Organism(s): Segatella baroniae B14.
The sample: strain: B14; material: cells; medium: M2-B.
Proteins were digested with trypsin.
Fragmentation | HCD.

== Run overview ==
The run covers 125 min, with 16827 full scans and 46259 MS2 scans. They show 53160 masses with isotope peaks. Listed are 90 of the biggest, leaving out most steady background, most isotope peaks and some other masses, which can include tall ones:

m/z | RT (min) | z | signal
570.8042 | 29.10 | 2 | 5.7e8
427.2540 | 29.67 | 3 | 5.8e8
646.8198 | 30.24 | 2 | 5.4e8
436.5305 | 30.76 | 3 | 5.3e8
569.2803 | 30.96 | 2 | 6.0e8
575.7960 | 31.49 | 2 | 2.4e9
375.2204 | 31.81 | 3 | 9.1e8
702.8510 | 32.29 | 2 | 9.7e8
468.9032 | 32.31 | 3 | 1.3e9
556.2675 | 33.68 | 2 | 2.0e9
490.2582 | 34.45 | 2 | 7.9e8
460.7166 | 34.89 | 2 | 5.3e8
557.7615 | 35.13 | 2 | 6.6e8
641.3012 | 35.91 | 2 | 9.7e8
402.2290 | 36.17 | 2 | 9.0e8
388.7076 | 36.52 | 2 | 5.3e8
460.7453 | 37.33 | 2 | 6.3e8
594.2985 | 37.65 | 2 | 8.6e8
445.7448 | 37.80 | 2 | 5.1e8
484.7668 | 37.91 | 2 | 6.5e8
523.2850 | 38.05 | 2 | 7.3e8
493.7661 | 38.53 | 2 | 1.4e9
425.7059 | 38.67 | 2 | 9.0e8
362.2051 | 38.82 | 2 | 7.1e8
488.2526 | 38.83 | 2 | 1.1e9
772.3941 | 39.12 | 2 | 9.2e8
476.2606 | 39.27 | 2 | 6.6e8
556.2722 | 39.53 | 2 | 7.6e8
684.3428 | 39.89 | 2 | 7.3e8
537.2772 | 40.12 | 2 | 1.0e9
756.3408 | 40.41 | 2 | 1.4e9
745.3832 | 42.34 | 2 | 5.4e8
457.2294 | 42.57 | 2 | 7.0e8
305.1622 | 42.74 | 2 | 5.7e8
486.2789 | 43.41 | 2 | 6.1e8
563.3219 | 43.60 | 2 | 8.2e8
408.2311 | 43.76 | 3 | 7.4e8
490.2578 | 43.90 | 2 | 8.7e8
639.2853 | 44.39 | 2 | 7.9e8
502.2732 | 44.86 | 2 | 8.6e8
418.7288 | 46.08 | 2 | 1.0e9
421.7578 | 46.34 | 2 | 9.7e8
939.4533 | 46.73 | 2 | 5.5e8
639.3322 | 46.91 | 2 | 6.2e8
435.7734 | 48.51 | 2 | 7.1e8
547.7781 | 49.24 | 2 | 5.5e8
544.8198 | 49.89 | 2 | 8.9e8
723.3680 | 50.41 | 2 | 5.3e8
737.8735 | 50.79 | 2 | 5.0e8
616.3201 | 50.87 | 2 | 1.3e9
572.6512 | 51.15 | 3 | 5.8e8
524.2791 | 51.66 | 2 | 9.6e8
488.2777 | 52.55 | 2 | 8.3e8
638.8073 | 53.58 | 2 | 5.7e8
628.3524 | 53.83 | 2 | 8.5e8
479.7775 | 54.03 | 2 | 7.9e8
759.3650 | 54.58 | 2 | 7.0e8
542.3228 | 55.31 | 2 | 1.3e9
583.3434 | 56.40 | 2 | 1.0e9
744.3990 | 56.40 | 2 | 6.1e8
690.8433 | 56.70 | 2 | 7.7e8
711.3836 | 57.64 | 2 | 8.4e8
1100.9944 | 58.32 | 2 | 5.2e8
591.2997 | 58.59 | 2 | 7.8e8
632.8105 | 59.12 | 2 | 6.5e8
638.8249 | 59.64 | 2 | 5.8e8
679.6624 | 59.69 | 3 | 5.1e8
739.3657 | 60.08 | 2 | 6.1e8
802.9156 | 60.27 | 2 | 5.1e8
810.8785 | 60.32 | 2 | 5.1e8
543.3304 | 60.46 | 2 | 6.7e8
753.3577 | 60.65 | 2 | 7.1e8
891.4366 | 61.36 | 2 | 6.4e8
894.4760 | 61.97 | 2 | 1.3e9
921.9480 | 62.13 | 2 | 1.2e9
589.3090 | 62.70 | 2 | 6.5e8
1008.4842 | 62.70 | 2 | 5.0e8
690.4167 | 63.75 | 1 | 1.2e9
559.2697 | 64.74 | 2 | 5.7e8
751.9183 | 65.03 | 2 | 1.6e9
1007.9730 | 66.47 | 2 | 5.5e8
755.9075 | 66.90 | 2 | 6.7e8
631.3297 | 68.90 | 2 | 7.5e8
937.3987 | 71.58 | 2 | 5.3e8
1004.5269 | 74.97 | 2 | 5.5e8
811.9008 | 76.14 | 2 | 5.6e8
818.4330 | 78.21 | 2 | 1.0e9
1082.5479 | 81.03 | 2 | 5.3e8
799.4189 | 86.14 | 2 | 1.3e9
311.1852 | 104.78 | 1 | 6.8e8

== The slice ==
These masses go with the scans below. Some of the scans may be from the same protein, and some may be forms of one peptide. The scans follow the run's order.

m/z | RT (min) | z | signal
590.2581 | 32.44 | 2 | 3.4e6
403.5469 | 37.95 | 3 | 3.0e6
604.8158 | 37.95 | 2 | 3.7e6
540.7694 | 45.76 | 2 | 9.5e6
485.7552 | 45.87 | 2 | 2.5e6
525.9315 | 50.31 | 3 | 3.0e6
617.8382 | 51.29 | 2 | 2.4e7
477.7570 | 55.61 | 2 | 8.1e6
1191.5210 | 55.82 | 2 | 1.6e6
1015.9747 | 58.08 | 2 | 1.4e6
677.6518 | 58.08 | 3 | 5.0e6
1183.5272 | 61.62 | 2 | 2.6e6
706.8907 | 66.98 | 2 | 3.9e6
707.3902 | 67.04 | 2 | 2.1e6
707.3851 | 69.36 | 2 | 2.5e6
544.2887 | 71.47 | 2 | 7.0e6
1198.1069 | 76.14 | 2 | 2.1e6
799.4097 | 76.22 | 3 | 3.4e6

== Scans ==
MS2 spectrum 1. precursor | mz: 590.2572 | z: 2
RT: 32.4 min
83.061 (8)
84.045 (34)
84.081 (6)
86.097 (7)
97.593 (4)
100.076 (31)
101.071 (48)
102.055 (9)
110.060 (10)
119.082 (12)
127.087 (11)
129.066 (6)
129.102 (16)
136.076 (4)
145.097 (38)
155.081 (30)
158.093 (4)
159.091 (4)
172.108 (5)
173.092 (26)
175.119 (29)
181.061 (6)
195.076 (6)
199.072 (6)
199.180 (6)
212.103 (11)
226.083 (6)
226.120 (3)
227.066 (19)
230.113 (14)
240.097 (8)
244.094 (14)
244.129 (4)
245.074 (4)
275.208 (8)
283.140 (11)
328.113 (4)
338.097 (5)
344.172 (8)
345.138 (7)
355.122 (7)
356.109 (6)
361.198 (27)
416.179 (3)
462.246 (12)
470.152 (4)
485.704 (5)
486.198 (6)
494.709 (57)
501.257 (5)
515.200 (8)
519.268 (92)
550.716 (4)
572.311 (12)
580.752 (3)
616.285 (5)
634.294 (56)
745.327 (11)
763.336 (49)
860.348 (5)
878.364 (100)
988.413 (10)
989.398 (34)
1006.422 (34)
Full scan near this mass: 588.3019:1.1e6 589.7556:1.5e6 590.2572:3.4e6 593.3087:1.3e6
Interpreted peaks: {"y1+": 175.119, "y2+": 361.198, "y3+": 462.246, "y4+": 519.268, "y5+": 634.294, "y6+": 763.336, "y7+": 878.364, "y8+": 1006.422, "b2+": 173.092, "b4+": 416.179, "y1-NH3+": 158.093, "y2-NH3+": 344.172, "y4-H2O+": 501.257, "y5-H2O+": 616.285, "y6-H2O+": 745.327, "y7-H2O+": 860.348, "y8-H2O+": 988.413, "y8-NH3+": 989.398, "y8-H2O++": 494.709, "b2-H2O+": 155.081, "b3-H2O+": 283.140, "a2+": 145.097, "parent-H2O++": 580.752, "TQ-H2O internal": 212.103, "TQ internal": 230.113, "QD internal": 244.094, "TQD internal": 345.138, "E-H2O immonium": 84.045, "Q immonium": 101.071, "E immonium": 102.055, "W immonium": 159.091}
First choice: ATQDEDGTWR as its M+1 isotope
P(correct): 99%
Lower-ranked matches: none found

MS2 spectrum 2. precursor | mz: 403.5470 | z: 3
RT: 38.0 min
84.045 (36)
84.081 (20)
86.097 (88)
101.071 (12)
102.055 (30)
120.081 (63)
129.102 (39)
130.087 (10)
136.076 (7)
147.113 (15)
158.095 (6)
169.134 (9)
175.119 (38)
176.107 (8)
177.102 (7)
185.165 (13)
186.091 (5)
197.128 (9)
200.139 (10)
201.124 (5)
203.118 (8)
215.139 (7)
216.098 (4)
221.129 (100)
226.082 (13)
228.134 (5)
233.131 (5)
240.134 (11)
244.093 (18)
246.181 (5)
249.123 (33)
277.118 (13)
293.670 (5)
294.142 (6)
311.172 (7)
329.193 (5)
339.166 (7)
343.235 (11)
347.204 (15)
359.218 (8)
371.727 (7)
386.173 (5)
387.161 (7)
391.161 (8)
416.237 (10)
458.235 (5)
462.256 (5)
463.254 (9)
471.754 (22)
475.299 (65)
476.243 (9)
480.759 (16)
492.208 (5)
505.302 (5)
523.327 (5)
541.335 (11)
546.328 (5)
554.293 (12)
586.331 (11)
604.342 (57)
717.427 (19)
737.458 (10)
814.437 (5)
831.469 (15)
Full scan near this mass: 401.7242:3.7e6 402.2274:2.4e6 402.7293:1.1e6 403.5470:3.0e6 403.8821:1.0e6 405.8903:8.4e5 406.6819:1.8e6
Interpreted peaks: {"y1+": 147.113, "y4+": 475.299, "y5+": 604.342, "y6+": 717.427, "y6++": 359.218, "y7+": 831.469, "y7++": 416.237, "y8++": 480.759, "y9++": 554.293, "b2+": 249.123, "b4+": 492.208, "y1-H2O+": 129.102, "y1-NH3+": 130.087, "y5-H2O+": 586.331, "y5-H2O++": 293.670, "y7-NH3+": 814.437, "y8-H2O++": 471.754, "a2+": 221.129, "NL-CO internal": 200.139, "EN-CO internal": 216.098, "EN-H2O internal": 226.082, "NL internal": 228.134, "EN internal": 244.093, "FE internal": 277.118, "ATR internal": 329.193, "FEN internal": 391.161, "EATR internal": 458.235, "E-H2O immonium": 84.045, "K-NH3 immonium": 84.081, "L/I immonium": 86.097, "E immonium": 102.055, "F immonium": 120.081}
First choice: TFENLEATRK
P(correct): 99%
Lower-ranked matches: none found

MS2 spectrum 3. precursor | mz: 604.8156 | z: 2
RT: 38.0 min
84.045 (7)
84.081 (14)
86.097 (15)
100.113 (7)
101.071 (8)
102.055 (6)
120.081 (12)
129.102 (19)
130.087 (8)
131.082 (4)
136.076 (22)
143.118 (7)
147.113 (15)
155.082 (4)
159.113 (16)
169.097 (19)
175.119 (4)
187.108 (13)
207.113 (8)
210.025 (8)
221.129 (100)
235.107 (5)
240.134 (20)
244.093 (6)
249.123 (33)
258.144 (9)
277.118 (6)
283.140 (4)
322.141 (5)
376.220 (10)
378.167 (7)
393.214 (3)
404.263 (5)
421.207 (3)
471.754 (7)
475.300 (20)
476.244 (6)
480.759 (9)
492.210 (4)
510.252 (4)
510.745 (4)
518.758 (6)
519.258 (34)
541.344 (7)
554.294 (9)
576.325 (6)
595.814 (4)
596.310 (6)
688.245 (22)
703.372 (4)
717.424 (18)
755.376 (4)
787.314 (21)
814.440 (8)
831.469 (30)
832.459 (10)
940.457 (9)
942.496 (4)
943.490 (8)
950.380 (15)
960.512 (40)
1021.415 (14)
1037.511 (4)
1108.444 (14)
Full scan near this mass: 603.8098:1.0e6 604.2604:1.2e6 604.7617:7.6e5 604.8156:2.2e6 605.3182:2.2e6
Same neutral mass as scan 2, in a different charge state and at about the same time. Recurring here: that scan's b2+, b4+, y1+, y4+, y6+, y7+, y8++ and y9++.
Interpreted peaks: {"y1+": 147.113, "y3+": 404.263, "y4+": 475.300, "y6+": 717.424, "y7+": 831.469, "y8+": 960.512, "y8++": 480.759, "y9++": 554.294, "b2+": 249.123, "b3+": 378.167, "b4+": 492.210, "y1-H2O+": 129.102, "y1-NH3+": 130.087, "y7-NH3+": 814.440, "y8-H2O+": 942.496, "y8-NH3+": 943.490, "y8-H2O++": 471.754, "a2+": 221.129, "parent-H2O++": 595.814, "parent-NH3++": 596.310, "EN internal": 244.093, "FE internal": 277.118, "E-H2O immonium": 84.045, "K-NH3 immonium": 84.081, "L/I immonium": 86.097, "E immonium": 102.055, "F immonium": 120.081}
First choice: TFENLEATRK
P(correct): 99%
Lower-ranked matches: none found

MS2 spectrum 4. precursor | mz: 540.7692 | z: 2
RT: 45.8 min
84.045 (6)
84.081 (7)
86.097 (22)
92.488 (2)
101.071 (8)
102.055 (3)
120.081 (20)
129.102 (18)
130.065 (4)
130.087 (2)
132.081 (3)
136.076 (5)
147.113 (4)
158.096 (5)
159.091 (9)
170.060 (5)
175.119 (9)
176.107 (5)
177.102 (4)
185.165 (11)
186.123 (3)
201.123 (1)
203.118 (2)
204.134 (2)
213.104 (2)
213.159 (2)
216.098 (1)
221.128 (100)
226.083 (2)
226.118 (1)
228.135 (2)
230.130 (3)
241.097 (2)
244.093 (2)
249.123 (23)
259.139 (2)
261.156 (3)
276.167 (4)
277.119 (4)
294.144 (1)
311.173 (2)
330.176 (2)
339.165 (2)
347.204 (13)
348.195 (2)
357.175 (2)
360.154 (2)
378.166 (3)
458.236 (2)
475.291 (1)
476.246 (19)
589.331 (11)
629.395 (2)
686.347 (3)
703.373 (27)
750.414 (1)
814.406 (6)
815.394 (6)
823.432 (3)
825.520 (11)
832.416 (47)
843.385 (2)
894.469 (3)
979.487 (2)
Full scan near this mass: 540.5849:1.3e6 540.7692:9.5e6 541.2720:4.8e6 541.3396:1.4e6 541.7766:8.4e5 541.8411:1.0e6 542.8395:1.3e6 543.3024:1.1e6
Against scan 3, the neutral mass is about 128.09 Da lighter. Recurring here: scan 3's b2+ and b3+. Moved by the same mass: that scan's y3+ to 276.167 (y2+ here), y4+ to 347.204 (y3+ here), y6+ to 589.331 (y5+ here), y7+ to 703.373 (y6+ here), y8+ to 832.416 (y7+ here).
Interpreted peaks: {"y1+": 175.119, "y2+": 276.167, "y3+": 347.204, "y4+": 476.246, "y5+": 589.331, "y6+": 703.373, "y7+": 832.416, "y8+": 979.487, "b2+": 249.123, "b3+": 378.166, "y2-NH3+": 259.139, "y3-NH3+": 330.176, "y4-H2O+": 458.236, "y6-NH3+": 686.347, "y7-H2O+": 814.406, "y7-NH3+": 815.394, "b3-H2O+": 360.154, "a2+": 221.128, "EN-CO internal": 216.098, "EN-H2O internal": 226.083, "NL internal": 228.135, "EN internal": 244.093, "FE internal": 277.119, "ENL-H2O internal": 339.165, "ENL internal": 357.175, "E-H2O immonium": 84.045, "L/I immonium": 86.097, "E immonium": 102.055, "F immonium": 120.081}
First choice: TFENLEATR
P(correct): 99%
Lower-ranked matches: none found

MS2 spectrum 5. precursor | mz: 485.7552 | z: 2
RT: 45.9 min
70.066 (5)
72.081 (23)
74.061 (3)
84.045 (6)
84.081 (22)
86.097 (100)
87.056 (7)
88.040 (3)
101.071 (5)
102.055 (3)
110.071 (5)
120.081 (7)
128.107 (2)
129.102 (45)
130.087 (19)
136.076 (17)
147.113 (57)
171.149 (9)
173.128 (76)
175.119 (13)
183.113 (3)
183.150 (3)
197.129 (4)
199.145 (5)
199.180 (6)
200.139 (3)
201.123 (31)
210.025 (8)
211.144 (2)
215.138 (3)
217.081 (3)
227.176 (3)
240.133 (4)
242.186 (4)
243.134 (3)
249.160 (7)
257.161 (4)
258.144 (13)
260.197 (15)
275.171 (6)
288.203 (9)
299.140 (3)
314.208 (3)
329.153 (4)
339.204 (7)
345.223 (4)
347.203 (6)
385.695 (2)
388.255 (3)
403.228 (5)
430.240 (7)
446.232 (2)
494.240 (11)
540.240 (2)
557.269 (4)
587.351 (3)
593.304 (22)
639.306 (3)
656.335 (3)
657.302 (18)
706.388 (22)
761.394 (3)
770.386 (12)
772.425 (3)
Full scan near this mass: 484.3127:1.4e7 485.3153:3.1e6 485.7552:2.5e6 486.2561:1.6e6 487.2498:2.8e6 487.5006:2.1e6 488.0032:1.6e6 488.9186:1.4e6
Interpreted peaks: {"y1+": 175.119, "y3+": 347.203, "y4+": 494.240, "y5+": 657.302, "y5++": 329.153, "y6+": 770.386, "y6++": 385.695, "b2+": 201.123, "b3+": 314.208, "y4-CH4SO+": 430.240, "y5-CH4SO+": 593.304, "y6-CH4SO+": 706.388, "b2-H2O+": 183.113, "a2+": 173.128, "LL-CO internal": 199.180, "LL internal": 227.176, "T immonium": 74.061, "L/I immonium": 86.097, "Y immonium": 136.076}
First choice: SLLYM[Oxidation]TAR
P(correct): 99%
Lower-ranked matches: none found

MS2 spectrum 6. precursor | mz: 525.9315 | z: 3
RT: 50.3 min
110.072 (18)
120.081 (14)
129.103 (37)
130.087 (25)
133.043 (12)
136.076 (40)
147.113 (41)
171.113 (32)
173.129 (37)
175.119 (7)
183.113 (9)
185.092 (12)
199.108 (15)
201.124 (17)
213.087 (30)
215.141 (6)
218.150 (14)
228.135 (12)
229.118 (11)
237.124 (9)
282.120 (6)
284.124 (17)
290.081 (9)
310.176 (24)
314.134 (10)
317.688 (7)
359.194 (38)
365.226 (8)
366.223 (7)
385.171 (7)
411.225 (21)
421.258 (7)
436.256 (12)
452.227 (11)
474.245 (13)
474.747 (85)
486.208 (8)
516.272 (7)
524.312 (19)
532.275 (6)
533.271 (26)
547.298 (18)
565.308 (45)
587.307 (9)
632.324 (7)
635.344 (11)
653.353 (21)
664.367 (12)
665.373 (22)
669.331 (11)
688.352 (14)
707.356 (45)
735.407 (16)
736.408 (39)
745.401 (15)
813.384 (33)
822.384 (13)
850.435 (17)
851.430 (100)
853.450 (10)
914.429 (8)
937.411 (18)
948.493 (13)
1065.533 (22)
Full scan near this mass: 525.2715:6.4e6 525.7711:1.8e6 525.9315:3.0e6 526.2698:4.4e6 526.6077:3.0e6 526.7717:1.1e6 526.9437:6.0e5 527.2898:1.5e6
Interpreted peaks: {"y1+": 147.113, "y2+": 310.176, "y3+": 411.225, "y4+": 524.312, "y5+": 653.353, "y6+": 813.384, "y7+": 914.429, "b2+": 171.113, "b4+": 421.258, "b6+": 565.308, "y1-H2O+": 129.103, "y1-NH3+": 130.087, "y5-H2O+": 635.344, "b6-H2O+": 547.298, "b8-H2O+": 745.401, "HGS internal": 282.120, "H immonium": 110.072, "C(cam) immonium": 133.043, "Y immonium": 136.076}
First choice: LGIHGSPTC[Carbamidomethyl]ELTYK
P(correct): 99%
Lower-ranked matches: none found
Probable co-eluting peptide: TPDAVEAFAK (2+), giving b2+ 199.108, y2+ 218.150, b3+ 314.134, b4+ 385.171, y4+ 436.256, y6+ 664.367, y7+ 735.407, y8+ 850.435

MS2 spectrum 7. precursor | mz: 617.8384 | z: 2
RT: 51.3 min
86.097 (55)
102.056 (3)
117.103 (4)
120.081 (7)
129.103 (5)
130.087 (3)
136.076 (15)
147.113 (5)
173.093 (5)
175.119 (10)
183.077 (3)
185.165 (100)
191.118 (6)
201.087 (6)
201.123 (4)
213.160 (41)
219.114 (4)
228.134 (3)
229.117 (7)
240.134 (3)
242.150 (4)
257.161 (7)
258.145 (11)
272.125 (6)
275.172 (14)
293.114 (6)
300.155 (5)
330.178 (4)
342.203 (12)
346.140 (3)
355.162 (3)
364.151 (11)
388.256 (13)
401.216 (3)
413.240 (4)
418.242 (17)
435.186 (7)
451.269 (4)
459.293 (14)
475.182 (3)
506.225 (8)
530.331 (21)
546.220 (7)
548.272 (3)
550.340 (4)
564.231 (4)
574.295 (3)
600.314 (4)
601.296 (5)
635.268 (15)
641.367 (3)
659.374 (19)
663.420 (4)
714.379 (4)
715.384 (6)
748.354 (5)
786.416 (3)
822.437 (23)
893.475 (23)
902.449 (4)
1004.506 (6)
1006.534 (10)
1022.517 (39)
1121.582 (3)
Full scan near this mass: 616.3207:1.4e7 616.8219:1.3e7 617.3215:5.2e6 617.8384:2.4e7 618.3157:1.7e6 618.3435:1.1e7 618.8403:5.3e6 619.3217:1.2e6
Interpreted peaks: {"y1+": 147.113, "y2+": 275.172, "y3+": 388.256, "y4+": 459.293, "y5+": 530.331, "y6+": 659.374, "y7+": 822.437, "y8+": 893.475, "y9+": 1022.517, "y10+": 1121.582, "b2+": 213.160, "b3+": 342.203, "b4+": 413.240, "y1-H2O+": 129.103, "y1-NH3+": 130.087, "y2-H2O+": 257.161, "y2-NH3+": 258.145, "y6-H2O+": 641.367, "y9-H2O+": 1004.506, "a2+": 185.165, "EA-CO internal": 173.093, "EA-H2O internal": 183.077, "EA internal": 201.087, "VE-CO internal": 201.123, "VE internal": 229.117, "IQ internal": 242.150, "EAA internal": 272.125, "YE internal": 293.114, "VEA internal": 300.155, "EAY-H2O internal": 346.140, "EAY internal": 364.151, "AYEA internal": 435.186, "L/I immonium": 86.097, "E immonium": 102.056, "Y immonium": 136.076}
First choice: LVEAYEAAIQK
P(correct): 99%
Lower-ranked matches: none found

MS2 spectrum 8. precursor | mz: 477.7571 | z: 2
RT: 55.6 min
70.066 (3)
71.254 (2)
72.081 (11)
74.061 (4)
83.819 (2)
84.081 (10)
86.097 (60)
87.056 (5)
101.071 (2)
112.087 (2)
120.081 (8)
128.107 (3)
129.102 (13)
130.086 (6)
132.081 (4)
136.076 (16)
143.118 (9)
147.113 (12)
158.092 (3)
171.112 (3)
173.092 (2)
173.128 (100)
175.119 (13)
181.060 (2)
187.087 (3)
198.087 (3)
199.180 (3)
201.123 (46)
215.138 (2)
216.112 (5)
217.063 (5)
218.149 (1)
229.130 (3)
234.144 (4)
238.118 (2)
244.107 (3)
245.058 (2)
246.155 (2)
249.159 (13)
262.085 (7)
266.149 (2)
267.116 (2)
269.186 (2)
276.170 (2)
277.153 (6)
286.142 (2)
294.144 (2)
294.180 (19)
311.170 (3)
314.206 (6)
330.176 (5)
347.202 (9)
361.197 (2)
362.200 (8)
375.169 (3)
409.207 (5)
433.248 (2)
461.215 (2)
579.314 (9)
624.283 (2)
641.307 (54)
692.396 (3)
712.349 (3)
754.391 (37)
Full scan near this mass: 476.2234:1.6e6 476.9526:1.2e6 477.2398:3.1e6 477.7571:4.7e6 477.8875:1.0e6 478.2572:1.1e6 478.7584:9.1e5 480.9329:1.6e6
Against scan 5, the neutral mass is about 16.00 Da lighter. Shared peaks include scan 5's b2+, b3+, y1+ and y3+. Shifted by that mass: that scan's y5+ to 641.307, y6+ to 754.391.
Interpreted peaks: {"y1+": 175.119, "y2+": 246.155, "y3+": 347.202, "y5+": 641.307, "y6+": 754.391, "b2+": 201.123, "b3+": 314.206, "y1-NH3+": 158.092, "y2-NH3+": 229.130, "y3-NH3+": 330.176, "y4-NH3+": 461.215, "y5-NH3+": 624.283, "a2+": 173.128, "TA internal": 173.092, "LY-CO internal": 249.159, "LY internal": 277.153, "T immonium": 74.061, "L/I immonium": 86.097, "R-NH3 immonium": 112.087, "Y immonium": 136.076}
First choice: SLLYMTAR
P(correct): 99%
Lower-ranked matches: none found

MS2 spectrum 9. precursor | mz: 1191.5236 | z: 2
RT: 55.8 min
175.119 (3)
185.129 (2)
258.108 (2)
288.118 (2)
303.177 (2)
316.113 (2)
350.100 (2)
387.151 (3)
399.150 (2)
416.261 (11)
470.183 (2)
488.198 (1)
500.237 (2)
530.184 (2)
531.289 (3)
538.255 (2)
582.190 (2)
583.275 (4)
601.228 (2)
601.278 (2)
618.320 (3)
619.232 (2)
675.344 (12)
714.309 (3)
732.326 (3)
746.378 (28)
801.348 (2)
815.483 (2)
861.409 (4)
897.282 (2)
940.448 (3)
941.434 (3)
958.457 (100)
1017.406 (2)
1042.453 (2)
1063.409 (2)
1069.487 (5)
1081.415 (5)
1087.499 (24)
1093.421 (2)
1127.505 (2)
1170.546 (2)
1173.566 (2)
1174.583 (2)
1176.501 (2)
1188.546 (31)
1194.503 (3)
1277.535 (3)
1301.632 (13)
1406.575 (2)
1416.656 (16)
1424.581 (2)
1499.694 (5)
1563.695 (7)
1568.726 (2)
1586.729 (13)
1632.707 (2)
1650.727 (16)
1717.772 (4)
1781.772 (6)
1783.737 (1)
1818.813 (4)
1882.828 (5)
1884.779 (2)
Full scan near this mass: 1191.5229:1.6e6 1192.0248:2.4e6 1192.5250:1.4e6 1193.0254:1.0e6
Interpreted peaks: {"y1+": 175.119, "y2+": 303.177, "y3+": 416.261, "y4+": 531.289, "y5+": 618.320, "y6+": 675.344, "y7+": 746.378, "y8+": 861.409, "y9+": 958.457, "y10+": 1087.499, "y11+": 1188.546, "y12+": 1301.632, "y13+": 1416.656, "y14+": 1563.695, "y15+": 1650.727, "y16+": 1781.772, "y17+": 1882.828, "b2+": 185.129, "b5+": 500.237, "b6+": 601.278, "b7+": 732.326, "b10+": 1081.415, "b11+": 1194.503, "b13+": 1424.581, "y9-H2O+": 940.448, "y9-NH3+": 941.434, "y10-H2O+": 1069.487, "y11-H2O+": 1170.546, "y14-CH4SO+": 1499.694, "y15-CH4SO+": 1586.729, "y15-H2O+": 1632.707, "y16-CH4SO+": 1717.772, "y17-CH4SO+": 1818.813, "b6-H2O+": 583.275, "b7-H2O+": 714.309, "b8-H2O+": 801.348, "b10-H2O+": 1063.409, "b11-H2O+": 1176.501, "b12-H2O+": 1277.535, "b13-H2O+": 1406.575, "AEG internal": 258.108, "GET internal": 288.118, "EGE internal": 316.113, "SM[Oxidation]D internal": 350.100, "AEGE internal": 387.151}
First choice: IAEGETMSM[Oxidation]DLTEPDAGSDLQR
P(correct): 99%
Lower-ranked matches: none found

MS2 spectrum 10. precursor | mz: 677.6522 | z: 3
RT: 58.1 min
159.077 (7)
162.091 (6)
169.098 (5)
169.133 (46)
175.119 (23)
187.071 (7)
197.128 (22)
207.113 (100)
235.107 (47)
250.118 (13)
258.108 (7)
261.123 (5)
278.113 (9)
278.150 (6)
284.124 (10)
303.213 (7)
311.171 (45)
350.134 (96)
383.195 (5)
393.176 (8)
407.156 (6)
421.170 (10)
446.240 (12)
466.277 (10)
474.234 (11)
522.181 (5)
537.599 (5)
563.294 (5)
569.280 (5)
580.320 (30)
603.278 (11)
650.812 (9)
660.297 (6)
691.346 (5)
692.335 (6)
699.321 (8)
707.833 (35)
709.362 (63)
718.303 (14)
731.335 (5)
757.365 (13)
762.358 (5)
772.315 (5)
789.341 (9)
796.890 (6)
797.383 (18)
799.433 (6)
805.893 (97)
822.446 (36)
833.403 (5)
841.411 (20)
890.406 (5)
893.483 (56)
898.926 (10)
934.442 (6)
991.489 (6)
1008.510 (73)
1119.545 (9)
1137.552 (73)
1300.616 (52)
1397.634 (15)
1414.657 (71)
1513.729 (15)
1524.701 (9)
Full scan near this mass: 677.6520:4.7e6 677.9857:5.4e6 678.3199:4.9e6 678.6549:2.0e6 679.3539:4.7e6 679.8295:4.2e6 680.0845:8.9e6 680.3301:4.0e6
Interpreted peaks: {"y1+": 175.119, "y2+": 303.213, "y3+": 466.277, "y4+": 580.320, "y5+": 709.362, "y6+": 822.446, "y7+": 893.483, "y8+": 1008.510, "y9+": 1137.552, "y9++": 569.280, "y10+": 1300.616, "y10++": 650.812, "y11+": 1414.657, "y11++": 707.833, "y12+": 1513.729, "y12++": 757.365, "y13++": 805.893, "y14++": 841.411, "y15++": 898.926, "y16++": 934.442, "b2+": 235.107, "b3+": 350.134, "b4+": 421.170, "b7+": 731.335, "y4-NH3+": 563.294, "y5-H2O+": 691.346, "y5-NH3+": 692.335, "y8-NH3+": 991.489, "y9-H2O+": 1119.545, "y11-NH3+": 1397.634, "y11-NH3++": 699.321, "y13-H2O++": 796.890, "y13-NH3++": 797.383, "y15-NH3++": 890.406, "a2+": 207.113, "a4+": 393.176, "AD-CO internal": 159.077, "AP internal": 169.098, "PV-CO internal": 169.133, "AD internal": 187.071, "PV internal": 197.128, "NY-CO internal": 250.118, "ADA internal": 258.108, "NY internal": 278.113, "DAP internal": 284.124, "PVN internal": 311.171, "DAPV internal": 383.195, "NYE internal": 407.156, "PVNY internal": 474.234, "NYED internal": 522.181, "PVNYE internal": 603.278, "PVNYED internal": 718.303}
First choice: YADAPVNYEDAIENYKR
P(correct): 99%
Lower-ranked matches: none found

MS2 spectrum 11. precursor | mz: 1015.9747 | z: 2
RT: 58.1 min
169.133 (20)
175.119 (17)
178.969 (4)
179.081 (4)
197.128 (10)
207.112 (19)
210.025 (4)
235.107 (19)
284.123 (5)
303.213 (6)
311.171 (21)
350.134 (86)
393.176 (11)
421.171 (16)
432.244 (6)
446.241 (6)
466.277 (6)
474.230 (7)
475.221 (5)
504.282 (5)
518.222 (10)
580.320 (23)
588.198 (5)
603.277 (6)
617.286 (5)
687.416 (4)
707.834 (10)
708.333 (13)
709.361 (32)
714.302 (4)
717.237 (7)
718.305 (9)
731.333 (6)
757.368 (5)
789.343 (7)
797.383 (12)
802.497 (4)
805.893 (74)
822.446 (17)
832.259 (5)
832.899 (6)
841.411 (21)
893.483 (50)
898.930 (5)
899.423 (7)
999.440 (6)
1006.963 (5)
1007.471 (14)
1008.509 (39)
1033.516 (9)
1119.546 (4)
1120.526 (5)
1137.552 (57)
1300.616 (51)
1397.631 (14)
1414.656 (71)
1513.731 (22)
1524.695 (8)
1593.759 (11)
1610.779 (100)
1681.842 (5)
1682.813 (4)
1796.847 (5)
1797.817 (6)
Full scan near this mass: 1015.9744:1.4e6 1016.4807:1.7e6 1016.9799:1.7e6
The same neutral mass as scan 10, in a different charge state and at about the same time. Shared peaks include that scan's y10+, y11+, y11++, y12+, y12++, y13++, y14++ and y15++.
Interpreted peaks: {"y1+": 175.119, "y2+": 303.213, "y3+": 466.277, "y4+": 580.320, "y5+": 709.361, "y6+": 822.446, "y7+": 893.483, "y8+": 1008.509, "y9+": 1137.552, "y10+": 1300.616, "y11+": 1414.656, "y11++": 707.834, "y12+": 1513.731, "y12++": 757.368, "y13+": 1610.779, "y13++": 805.893, "y14++": 841.411, "y15+": 1796.847, "y15++": 898.930, "b2+": 235.107, "b3+": 350.134, "b4+": 421.171, "b5+": 518.222, "b7+": 731.333, "y9-H2O+": 1119.546, "y9-NH3+": 1120.526, "y11-NH3+": 1397.631, "y13-NH3+": 1593.759, "y13-NH3++": 797.383, "y14-NH3++": 832.899, "b7-NH3+": 714.302, "a2+": 207.112, "a4+": 393.176, "parent-H2O++": 1006.963, "parent-NH3++": 1007.471, "PV-CO internal": 169.133, "PV internal": 197.128, "DAP internal": 284.123, "PVN internal": 311.171, "PVNYE internal": 603.277, "PVNYED internal": 718.305, "y11++ isotope": 708.333}
First choice: YADAPVNYEDAIENYKR
P(correct): 99%
Lower-ranked matches: none found

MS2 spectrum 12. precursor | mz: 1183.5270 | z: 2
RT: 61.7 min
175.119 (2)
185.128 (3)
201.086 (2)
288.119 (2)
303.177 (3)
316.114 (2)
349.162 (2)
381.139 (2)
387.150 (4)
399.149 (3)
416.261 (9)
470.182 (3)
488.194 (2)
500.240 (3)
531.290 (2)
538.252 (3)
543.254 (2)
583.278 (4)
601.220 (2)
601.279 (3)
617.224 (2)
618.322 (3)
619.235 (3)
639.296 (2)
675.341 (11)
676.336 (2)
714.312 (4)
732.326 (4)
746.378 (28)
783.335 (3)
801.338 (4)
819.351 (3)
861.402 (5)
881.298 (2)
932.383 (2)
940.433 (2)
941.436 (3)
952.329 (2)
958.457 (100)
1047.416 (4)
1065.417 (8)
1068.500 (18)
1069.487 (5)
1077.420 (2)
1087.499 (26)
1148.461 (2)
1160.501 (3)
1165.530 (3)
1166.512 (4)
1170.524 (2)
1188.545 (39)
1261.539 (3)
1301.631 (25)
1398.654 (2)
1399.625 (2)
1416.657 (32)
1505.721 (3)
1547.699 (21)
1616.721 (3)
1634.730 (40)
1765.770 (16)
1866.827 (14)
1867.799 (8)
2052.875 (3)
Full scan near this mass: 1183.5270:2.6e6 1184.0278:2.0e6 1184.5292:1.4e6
Relative to scan 9, this peptide measures about 15.99 Da lighter. The peaks in common include scan 9's y6+, y7+, y8+, y9+, y10+, y11+, y12+ and y13+. Moved by the same mass: scan 9's b10+ to 1065.417, y14+ to 1547.699, y15+ to 1634.730, y16+ to 1765.770, y17+ to 1866.827.
Interpreted peaks: {"y1+": 175.119, "y2+": 303.177, "y3+": 416.261, "y4+": 531.290, "y5+": 618.322, "y6+": 675.341, "y7+": 746.378, "y8+": 861.402, "y9+": 958.457, "y10+": 1087.499, "y11+": 1188.545, "y12+": 1301.631, "y13+": 1416.657, "y14+": 1547.699, "y15+": 1634.730, "y16+": 1765.770, "y17+": 1866.827, "y19+": 2052.875, "b2+": 185.128, "b6+": 601.279, "b7+": 732.326, "b8+": 819.351, "b10+": 1065.417, "y9-NH3+": 941.436, "y10-H2O+": 1069.487, "y13-H2O+": 1398.654, "y13-NH3+": 1399.625, "y15-H2O+": 1616.721, "b7-H2O+": 714.312, "b8-H2O+": 801.338, "b9-H2O+": 932.383, "b10-H2O+": 1047.416, "b11-H2O+": 1160.501, "b12-H2O+": 1261.539, "AE internal": 201.086, "GET internal": 288.119, "EGE internal": 316.114, "AEGE internal": 387.150}
First choice: IAEGETMSMDLTEPDAGSDLQR
P(correct): 99%
Lower-ranked matches: none found

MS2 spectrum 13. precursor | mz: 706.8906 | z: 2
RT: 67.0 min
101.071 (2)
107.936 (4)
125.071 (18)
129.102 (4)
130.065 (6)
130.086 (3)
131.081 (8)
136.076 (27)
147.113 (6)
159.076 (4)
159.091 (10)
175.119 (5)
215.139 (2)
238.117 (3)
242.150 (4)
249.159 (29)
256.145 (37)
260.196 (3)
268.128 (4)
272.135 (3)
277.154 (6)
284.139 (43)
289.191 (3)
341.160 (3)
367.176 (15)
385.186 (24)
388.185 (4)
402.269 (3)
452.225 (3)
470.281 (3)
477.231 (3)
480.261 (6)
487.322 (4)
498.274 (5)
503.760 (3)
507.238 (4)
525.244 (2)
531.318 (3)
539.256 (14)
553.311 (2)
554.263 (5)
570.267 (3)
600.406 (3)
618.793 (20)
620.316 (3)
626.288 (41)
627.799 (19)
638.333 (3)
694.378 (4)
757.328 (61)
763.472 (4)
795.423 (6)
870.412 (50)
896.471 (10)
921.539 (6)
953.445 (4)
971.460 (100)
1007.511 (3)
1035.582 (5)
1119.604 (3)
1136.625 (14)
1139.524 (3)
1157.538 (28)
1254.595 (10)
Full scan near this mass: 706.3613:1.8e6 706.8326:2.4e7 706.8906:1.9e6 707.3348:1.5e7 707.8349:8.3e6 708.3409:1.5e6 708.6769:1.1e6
Interpreted peaks: {"y1+": 147.113, "y2+": 260.196, "y4+": 487.322, "y5+": 600.406, "y6+": 763.472, "y8+": 921.539, "y9+": 1035.582, "y10+": 1136.625, "b2+": 277.154, "y1-H2O+": 129.102, "y1-NH3+": 130.086, "y10-NH3+": 1119.604, "a2+": 249.159, "Y immonium": 136.076}
First choice: YITNGTYLNIIK
P(correct): 99%
Lower-ranked matches: none found
Probable co-eluting peptide: SAPWTLMSSYNR (2+), giving b2+ 159.076, y1+ 175.119, y3+ 452.225, y4+ 539.256, y5+ 626.288, y6+ 757.328, y7+ 870.412, y8+ 971.460, y9+ 1157.538, y10+ 1254.595

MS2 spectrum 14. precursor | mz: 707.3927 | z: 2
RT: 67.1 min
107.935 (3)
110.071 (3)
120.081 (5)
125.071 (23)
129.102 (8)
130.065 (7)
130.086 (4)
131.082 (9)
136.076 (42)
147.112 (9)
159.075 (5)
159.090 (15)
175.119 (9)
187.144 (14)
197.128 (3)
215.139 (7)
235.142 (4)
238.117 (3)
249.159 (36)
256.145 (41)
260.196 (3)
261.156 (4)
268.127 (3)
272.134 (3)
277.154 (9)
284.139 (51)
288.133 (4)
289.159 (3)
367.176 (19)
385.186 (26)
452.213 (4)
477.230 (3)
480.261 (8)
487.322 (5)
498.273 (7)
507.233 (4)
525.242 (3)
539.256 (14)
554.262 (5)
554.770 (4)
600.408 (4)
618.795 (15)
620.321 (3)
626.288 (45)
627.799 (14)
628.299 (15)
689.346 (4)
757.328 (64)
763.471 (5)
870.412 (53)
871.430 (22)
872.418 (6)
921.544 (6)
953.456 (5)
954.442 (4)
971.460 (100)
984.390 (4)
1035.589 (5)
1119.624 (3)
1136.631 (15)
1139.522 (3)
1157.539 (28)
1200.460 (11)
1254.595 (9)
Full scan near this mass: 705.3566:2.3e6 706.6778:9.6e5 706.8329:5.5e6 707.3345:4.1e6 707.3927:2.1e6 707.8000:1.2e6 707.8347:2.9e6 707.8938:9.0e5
Interpreted peaks: {"y1+": 147.112, "y2+": 260.196, "y4+": 487.322, "y5+": 600.408, "y6+": 763.471, "y8+": 921.544, "y9+": 1035.589, "y10+": 1136.631, "b2+": 277.154, "y1-H2O+": 129.102, "y1-NH3+": 130.086, "a2+": 249.159, "Y immonium": 136.076}
First choice: YITNGTYLNIIK as its M+1 isotope
P(correct): 95%
Lower-ranked matches: none found

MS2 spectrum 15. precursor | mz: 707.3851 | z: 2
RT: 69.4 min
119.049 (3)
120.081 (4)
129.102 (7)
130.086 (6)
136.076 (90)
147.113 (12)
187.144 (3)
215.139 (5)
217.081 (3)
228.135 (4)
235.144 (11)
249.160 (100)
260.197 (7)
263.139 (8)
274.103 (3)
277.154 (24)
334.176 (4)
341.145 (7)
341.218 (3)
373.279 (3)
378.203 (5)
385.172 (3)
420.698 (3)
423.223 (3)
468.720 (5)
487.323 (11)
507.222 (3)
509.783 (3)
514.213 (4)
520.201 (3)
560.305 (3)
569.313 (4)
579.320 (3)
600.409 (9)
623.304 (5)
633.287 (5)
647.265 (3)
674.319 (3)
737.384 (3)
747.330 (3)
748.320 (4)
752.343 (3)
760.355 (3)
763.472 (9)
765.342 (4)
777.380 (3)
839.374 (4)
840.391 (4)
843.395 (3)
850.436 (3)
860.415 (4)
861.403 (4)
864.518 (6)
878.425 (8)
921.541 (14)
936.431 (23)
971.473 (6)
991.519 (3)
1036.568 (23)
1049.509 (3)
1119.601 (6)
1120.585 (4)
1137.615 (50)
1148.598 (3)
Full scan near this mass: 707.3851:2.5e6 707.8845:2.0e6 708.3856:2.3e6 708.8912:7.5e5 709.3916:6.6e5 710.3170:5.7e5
Compared with scan 13, the neutral mass is about 0.99 Da heavier. The peaks in common include scan 13's b2+, y1+, y2+, y4+, y5+, y6+ and y8+. Shifted by that mass: that scan's y9+ to 1036.568, y10+ to 1137.615.
Interpreted peaks: {"y1+": 147.113, "y2+": 260.197, "y3+": 373.279, "y4+": 487.323, "y5+": 600.409, "y6+": 763.472, "y7+": 864.518, "y8+": 921.541, "y9+": 1036.568, "y10+": 1137.615, "y10++": 569.313, "b2+": 277.154, "b3+": 378.203, "y1-H2O+": 129.102, "y1-NH3+": 130.086, "y9-H2O++": 509.783, "y10-H2O+": 1119.601, "y10-NH3+": 1120.585, "y10-H2O++": 560.305, "b6-H2O+": 633.287, "a2+": 249.160, "IT-CO internal": 187.144, "IT internal": 215.139, "TN[Deamidated] internal": 217.081, "LN internal": 228.135, "TN[Deamidated]G internal": 274.103, "LNI internal": 341.218, "Y immonium": 136.076}
First choice: YITN[Deamidated]GTYLNIIK
P(correct): 99%
Lower-ranked matches: none found

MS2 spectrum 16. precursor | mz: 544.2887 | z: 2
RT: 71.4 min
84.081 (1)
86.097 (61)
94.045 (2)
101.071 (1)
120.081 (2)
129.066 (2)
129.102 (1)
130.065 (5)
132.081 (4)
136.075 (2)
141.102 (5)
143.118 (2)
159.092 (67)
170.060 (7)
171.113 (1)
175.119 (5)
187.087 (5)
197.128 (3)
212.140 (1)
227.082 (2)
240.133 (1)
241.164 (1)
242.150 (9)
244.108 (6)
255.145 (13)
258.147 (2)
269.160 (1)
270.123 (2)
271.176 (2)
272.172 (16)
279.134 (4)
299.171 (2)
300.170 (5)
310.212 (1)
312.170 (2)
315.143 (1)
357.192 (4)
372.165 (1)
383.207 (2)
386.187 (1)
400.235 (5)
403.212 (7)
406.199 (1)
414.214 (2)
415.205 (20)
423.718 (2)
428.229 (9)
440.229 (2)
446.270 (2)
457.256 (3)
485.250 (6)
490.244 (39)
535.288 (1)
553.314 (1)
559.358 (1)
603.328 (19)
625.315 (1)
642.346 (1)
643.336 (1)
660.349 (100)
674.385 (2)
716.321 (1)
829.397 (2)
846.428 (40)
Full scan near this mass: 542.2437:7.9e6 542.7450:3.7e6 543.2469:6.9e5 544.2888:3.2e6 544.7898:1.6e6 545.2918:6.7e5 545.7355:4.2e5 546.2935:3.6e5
Interpreted peaks: {"y1+": 175.119, "y2+": 272.172, "y3+": 403.212, "y4+": 490.244, "y5+": 603.328, "y6+": 660.349, "y7+": 846.428, "y7++": 423.718, "b2+": 129.066, "b3+": 242.150, "b4+": 428.229, "b5+": 485.250, "y2-NH3+": 255.145, "y3-NH3+": 386.187, "y7-NH3+": 829.397, "y7-NH3++": 415.205, "a2+": 101.071, "a4+": 400.235, "a5+": 457.256, "parent-H2O++": 535.288, "GL-CO internal": 143.118, "GL internal": 171.113, "GIS-H2O internal": 240.133, "WG internal": 244.108, "GIS internal": 258.147, "LW internal": 300.170, "GLW internal": 357.192, "GLWG internal": 414.214, "L/I immonium": 86.097, "W immonium": 159.092}
First choice: AGLWGISMPR
P(correct): 99%
Lower-ranked matches: none found

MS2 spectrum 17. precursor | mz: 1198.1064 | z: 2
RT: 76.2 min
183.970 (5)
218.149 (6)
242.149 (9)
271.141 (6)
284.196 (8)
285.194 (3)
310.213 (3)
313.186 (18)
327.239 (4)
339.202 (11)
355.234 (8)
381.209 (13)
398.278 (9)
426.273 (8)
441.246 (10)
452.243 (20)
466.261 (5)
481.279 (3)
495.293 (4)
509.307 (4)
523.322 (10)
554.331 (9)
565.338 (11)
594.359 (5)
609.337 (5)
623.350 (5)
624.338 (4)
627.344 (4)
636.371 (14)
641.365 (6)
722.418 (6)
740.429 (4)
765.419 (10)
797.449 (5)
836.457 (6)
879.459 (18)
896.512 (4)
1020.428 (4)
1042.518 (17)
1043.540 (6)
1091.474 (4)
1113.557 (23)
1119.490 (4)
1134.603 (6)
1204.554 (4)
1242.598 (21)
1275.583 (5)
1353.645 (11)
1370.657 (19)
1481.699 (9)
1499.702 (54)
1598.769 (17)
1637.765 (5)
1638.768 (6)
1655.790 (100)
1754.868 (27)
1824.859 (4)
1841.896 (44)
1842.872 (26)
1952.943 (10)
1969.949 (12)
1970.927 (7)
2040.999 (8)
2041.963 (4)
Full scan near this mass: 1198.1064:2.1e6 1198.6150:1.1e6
Interpreted peaks: {"y2+": 218.149, "y3+": 381.209, "y4+": 452.243, "y5+": 565.338, "y6+": 636.371, "y7+": 765.419, "y8+": 879.459, "y9+": 1042.518, "y10+": 1113.557, "y11+": 1242.598, "y12+": 1370.657, "y13+": 1499.702, "y14+": 1598.769, "y15+": 1655.790, "y16+": 1754.868, "y17+": 1841.896, "y18+": 1969.949, "y19+": 2040.999, "b3+": 284.196, "b4+": 355.234, "b5+": 426.273, "b6+": 554.331, "b7+": 641.365, "b8+": 740.429, "b9+": 797.449, "b10+": 896.512, "y12-NH3+": 1353.645, "y13-H2O+": 1481.699, "y15-H2O+": 1637.765, "y15-NH3+": 1638.768, "y17-NH3+": 1824.859, "y18-NH3+": 1952.943, "b7-H2O+": 623.350, "b7-NH3+": 624.338, "b8-H2O+": 722.418, "a4+": 327.239, "a5+": 398.278, "GIA internal": 242.149, "AAQ internal": 271.141, "GIAA internal": 313.186}
First choice: LGIAAQSVGVEQEAYNEALAYAK
P(correct): 99%
Lower-ranked matches: none found

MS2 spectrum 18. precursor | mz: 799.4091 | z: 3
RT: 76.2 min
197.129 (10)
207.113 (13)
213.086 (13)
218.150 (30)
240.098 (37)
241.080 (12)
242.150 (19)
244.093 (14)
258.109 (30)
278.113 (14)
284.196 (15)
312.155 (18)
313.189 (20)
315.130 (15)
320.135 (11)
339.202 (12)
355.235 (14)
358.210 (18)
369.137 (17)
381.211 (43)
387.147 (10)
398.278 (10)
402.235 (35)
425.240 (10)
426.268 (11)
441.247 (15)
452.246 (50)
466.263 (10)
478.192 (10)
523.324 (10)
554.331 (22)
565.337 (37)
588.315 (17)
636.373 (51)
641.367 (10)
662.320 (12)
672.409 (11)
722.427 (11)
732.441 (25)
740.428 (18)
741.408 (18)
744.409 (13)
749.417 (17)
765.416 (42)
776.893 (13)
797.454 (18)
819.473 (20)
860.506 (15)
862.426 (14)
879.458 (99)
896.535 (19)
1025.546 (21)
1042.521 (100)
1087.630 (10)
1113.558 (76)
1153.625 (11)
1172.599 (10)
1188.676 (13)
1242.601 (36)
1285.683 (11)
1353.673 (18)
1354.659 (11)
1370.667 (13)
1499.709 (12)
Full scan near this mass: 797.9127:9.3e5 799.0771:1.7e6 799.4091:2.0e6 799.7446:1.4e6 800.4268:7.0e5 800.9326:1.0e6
Interpreted peaks: {"y2+": 218.150, "y3+": 381.211, "y4+": 452.246, "y5+": 565.337, "y6+": 636.373, "y7+": 765.416, "y8+": 879.458, "y9+": 1042.521, "y10+": 1113.558, "y11+": 1242.601, "y12+": 1370.667, "y13+": 1499.709, "b3+": 284.196, "b4+": 355.235, "b5+": 426.268, "b6+": 554.331, "b7+": 641.367, "b8+": 740.428, "b9+": 797.454, "b10+": 896.535, "b11+": 1025.546, "b12+": 1153.625, "y8-NH3+": 862.426, "b8-H2O+": 722.427, "a5+": 398.278, "EQ-H2O internal": 240.098, "GIA internal": 242.150, "NE internal": 244.093, "EQ internal": 258.109, "YN internal": 278.113, "GIAA internal": 313.189, "NEA internal": 315.130, "EAYN internal": 478.192}
First choice: LGIAAQSVGVEQEAYNEALAYAK as its M+1 isotope
P(correct): 99%
Lower-ranked matches: none found

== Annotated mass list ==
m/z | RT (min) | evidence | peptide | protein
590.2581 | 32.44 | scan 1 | ATQDEDGTWR as its M+1 isotope | acd
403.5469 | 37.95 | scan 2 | TFENLEATRK | acd
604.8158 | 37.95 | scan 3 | TFENLEATRK | acd
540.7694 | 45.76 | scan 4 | TFENLEATR | acd
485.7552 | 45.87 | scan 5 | SLLYM[Oxidation]TAR | acd
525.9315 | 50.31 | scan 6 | LGIHGSPTC[Carbamidomethyl]ELTYK | acd
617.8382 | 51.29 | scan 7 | LVEAYEAAIQK | acd
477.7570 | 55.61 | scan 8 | SLLYMTAR | acd
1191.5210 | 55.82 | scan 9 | IAEGETMSM[Oxidation]DLTEPDAGSDLQR | acd
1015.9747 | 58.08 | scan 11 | YADAPVNYEDAIENYKR | acd
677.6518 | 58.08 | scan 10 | YADAPVNYEDAIENYKR | acd
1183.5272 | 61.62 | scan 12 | IAEGETMSMDLTEPDAGSDLQR | acd
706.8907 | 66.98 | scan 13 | YITNGTYLNIIK | acd
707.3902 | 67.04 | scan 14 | YITNGTYLNIIK as its M+1 isotope | acd
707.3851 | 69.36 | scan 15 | YITN[Deamidated]GTYLNIIK | acd
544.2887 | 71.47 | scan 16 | AGLWGISMPR | acd
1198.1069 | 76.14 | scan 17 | LGIAAQSVGVEQEAYNEALAYAK | acd
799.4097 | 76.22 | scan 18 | LGIAAQSVGVEQEAYNEALAYAK as its M+1 isotope | acd

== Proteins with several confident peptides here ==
- Scans 1, 2, 3, 4, 5, 6, 7, 8, 9, 10, 11, 12, 13, 14, 15, 16, 17 and 18: 11 peptides of Acyl-CoA dehydrogenase family protein (acd, D8DYC7, Segatella baroniae). These scans cover residues 37-53, 91-110, 165-186, 191-200, 253-266, 293-315, 346-353, 449-460 and 481-491 of its 510 residues.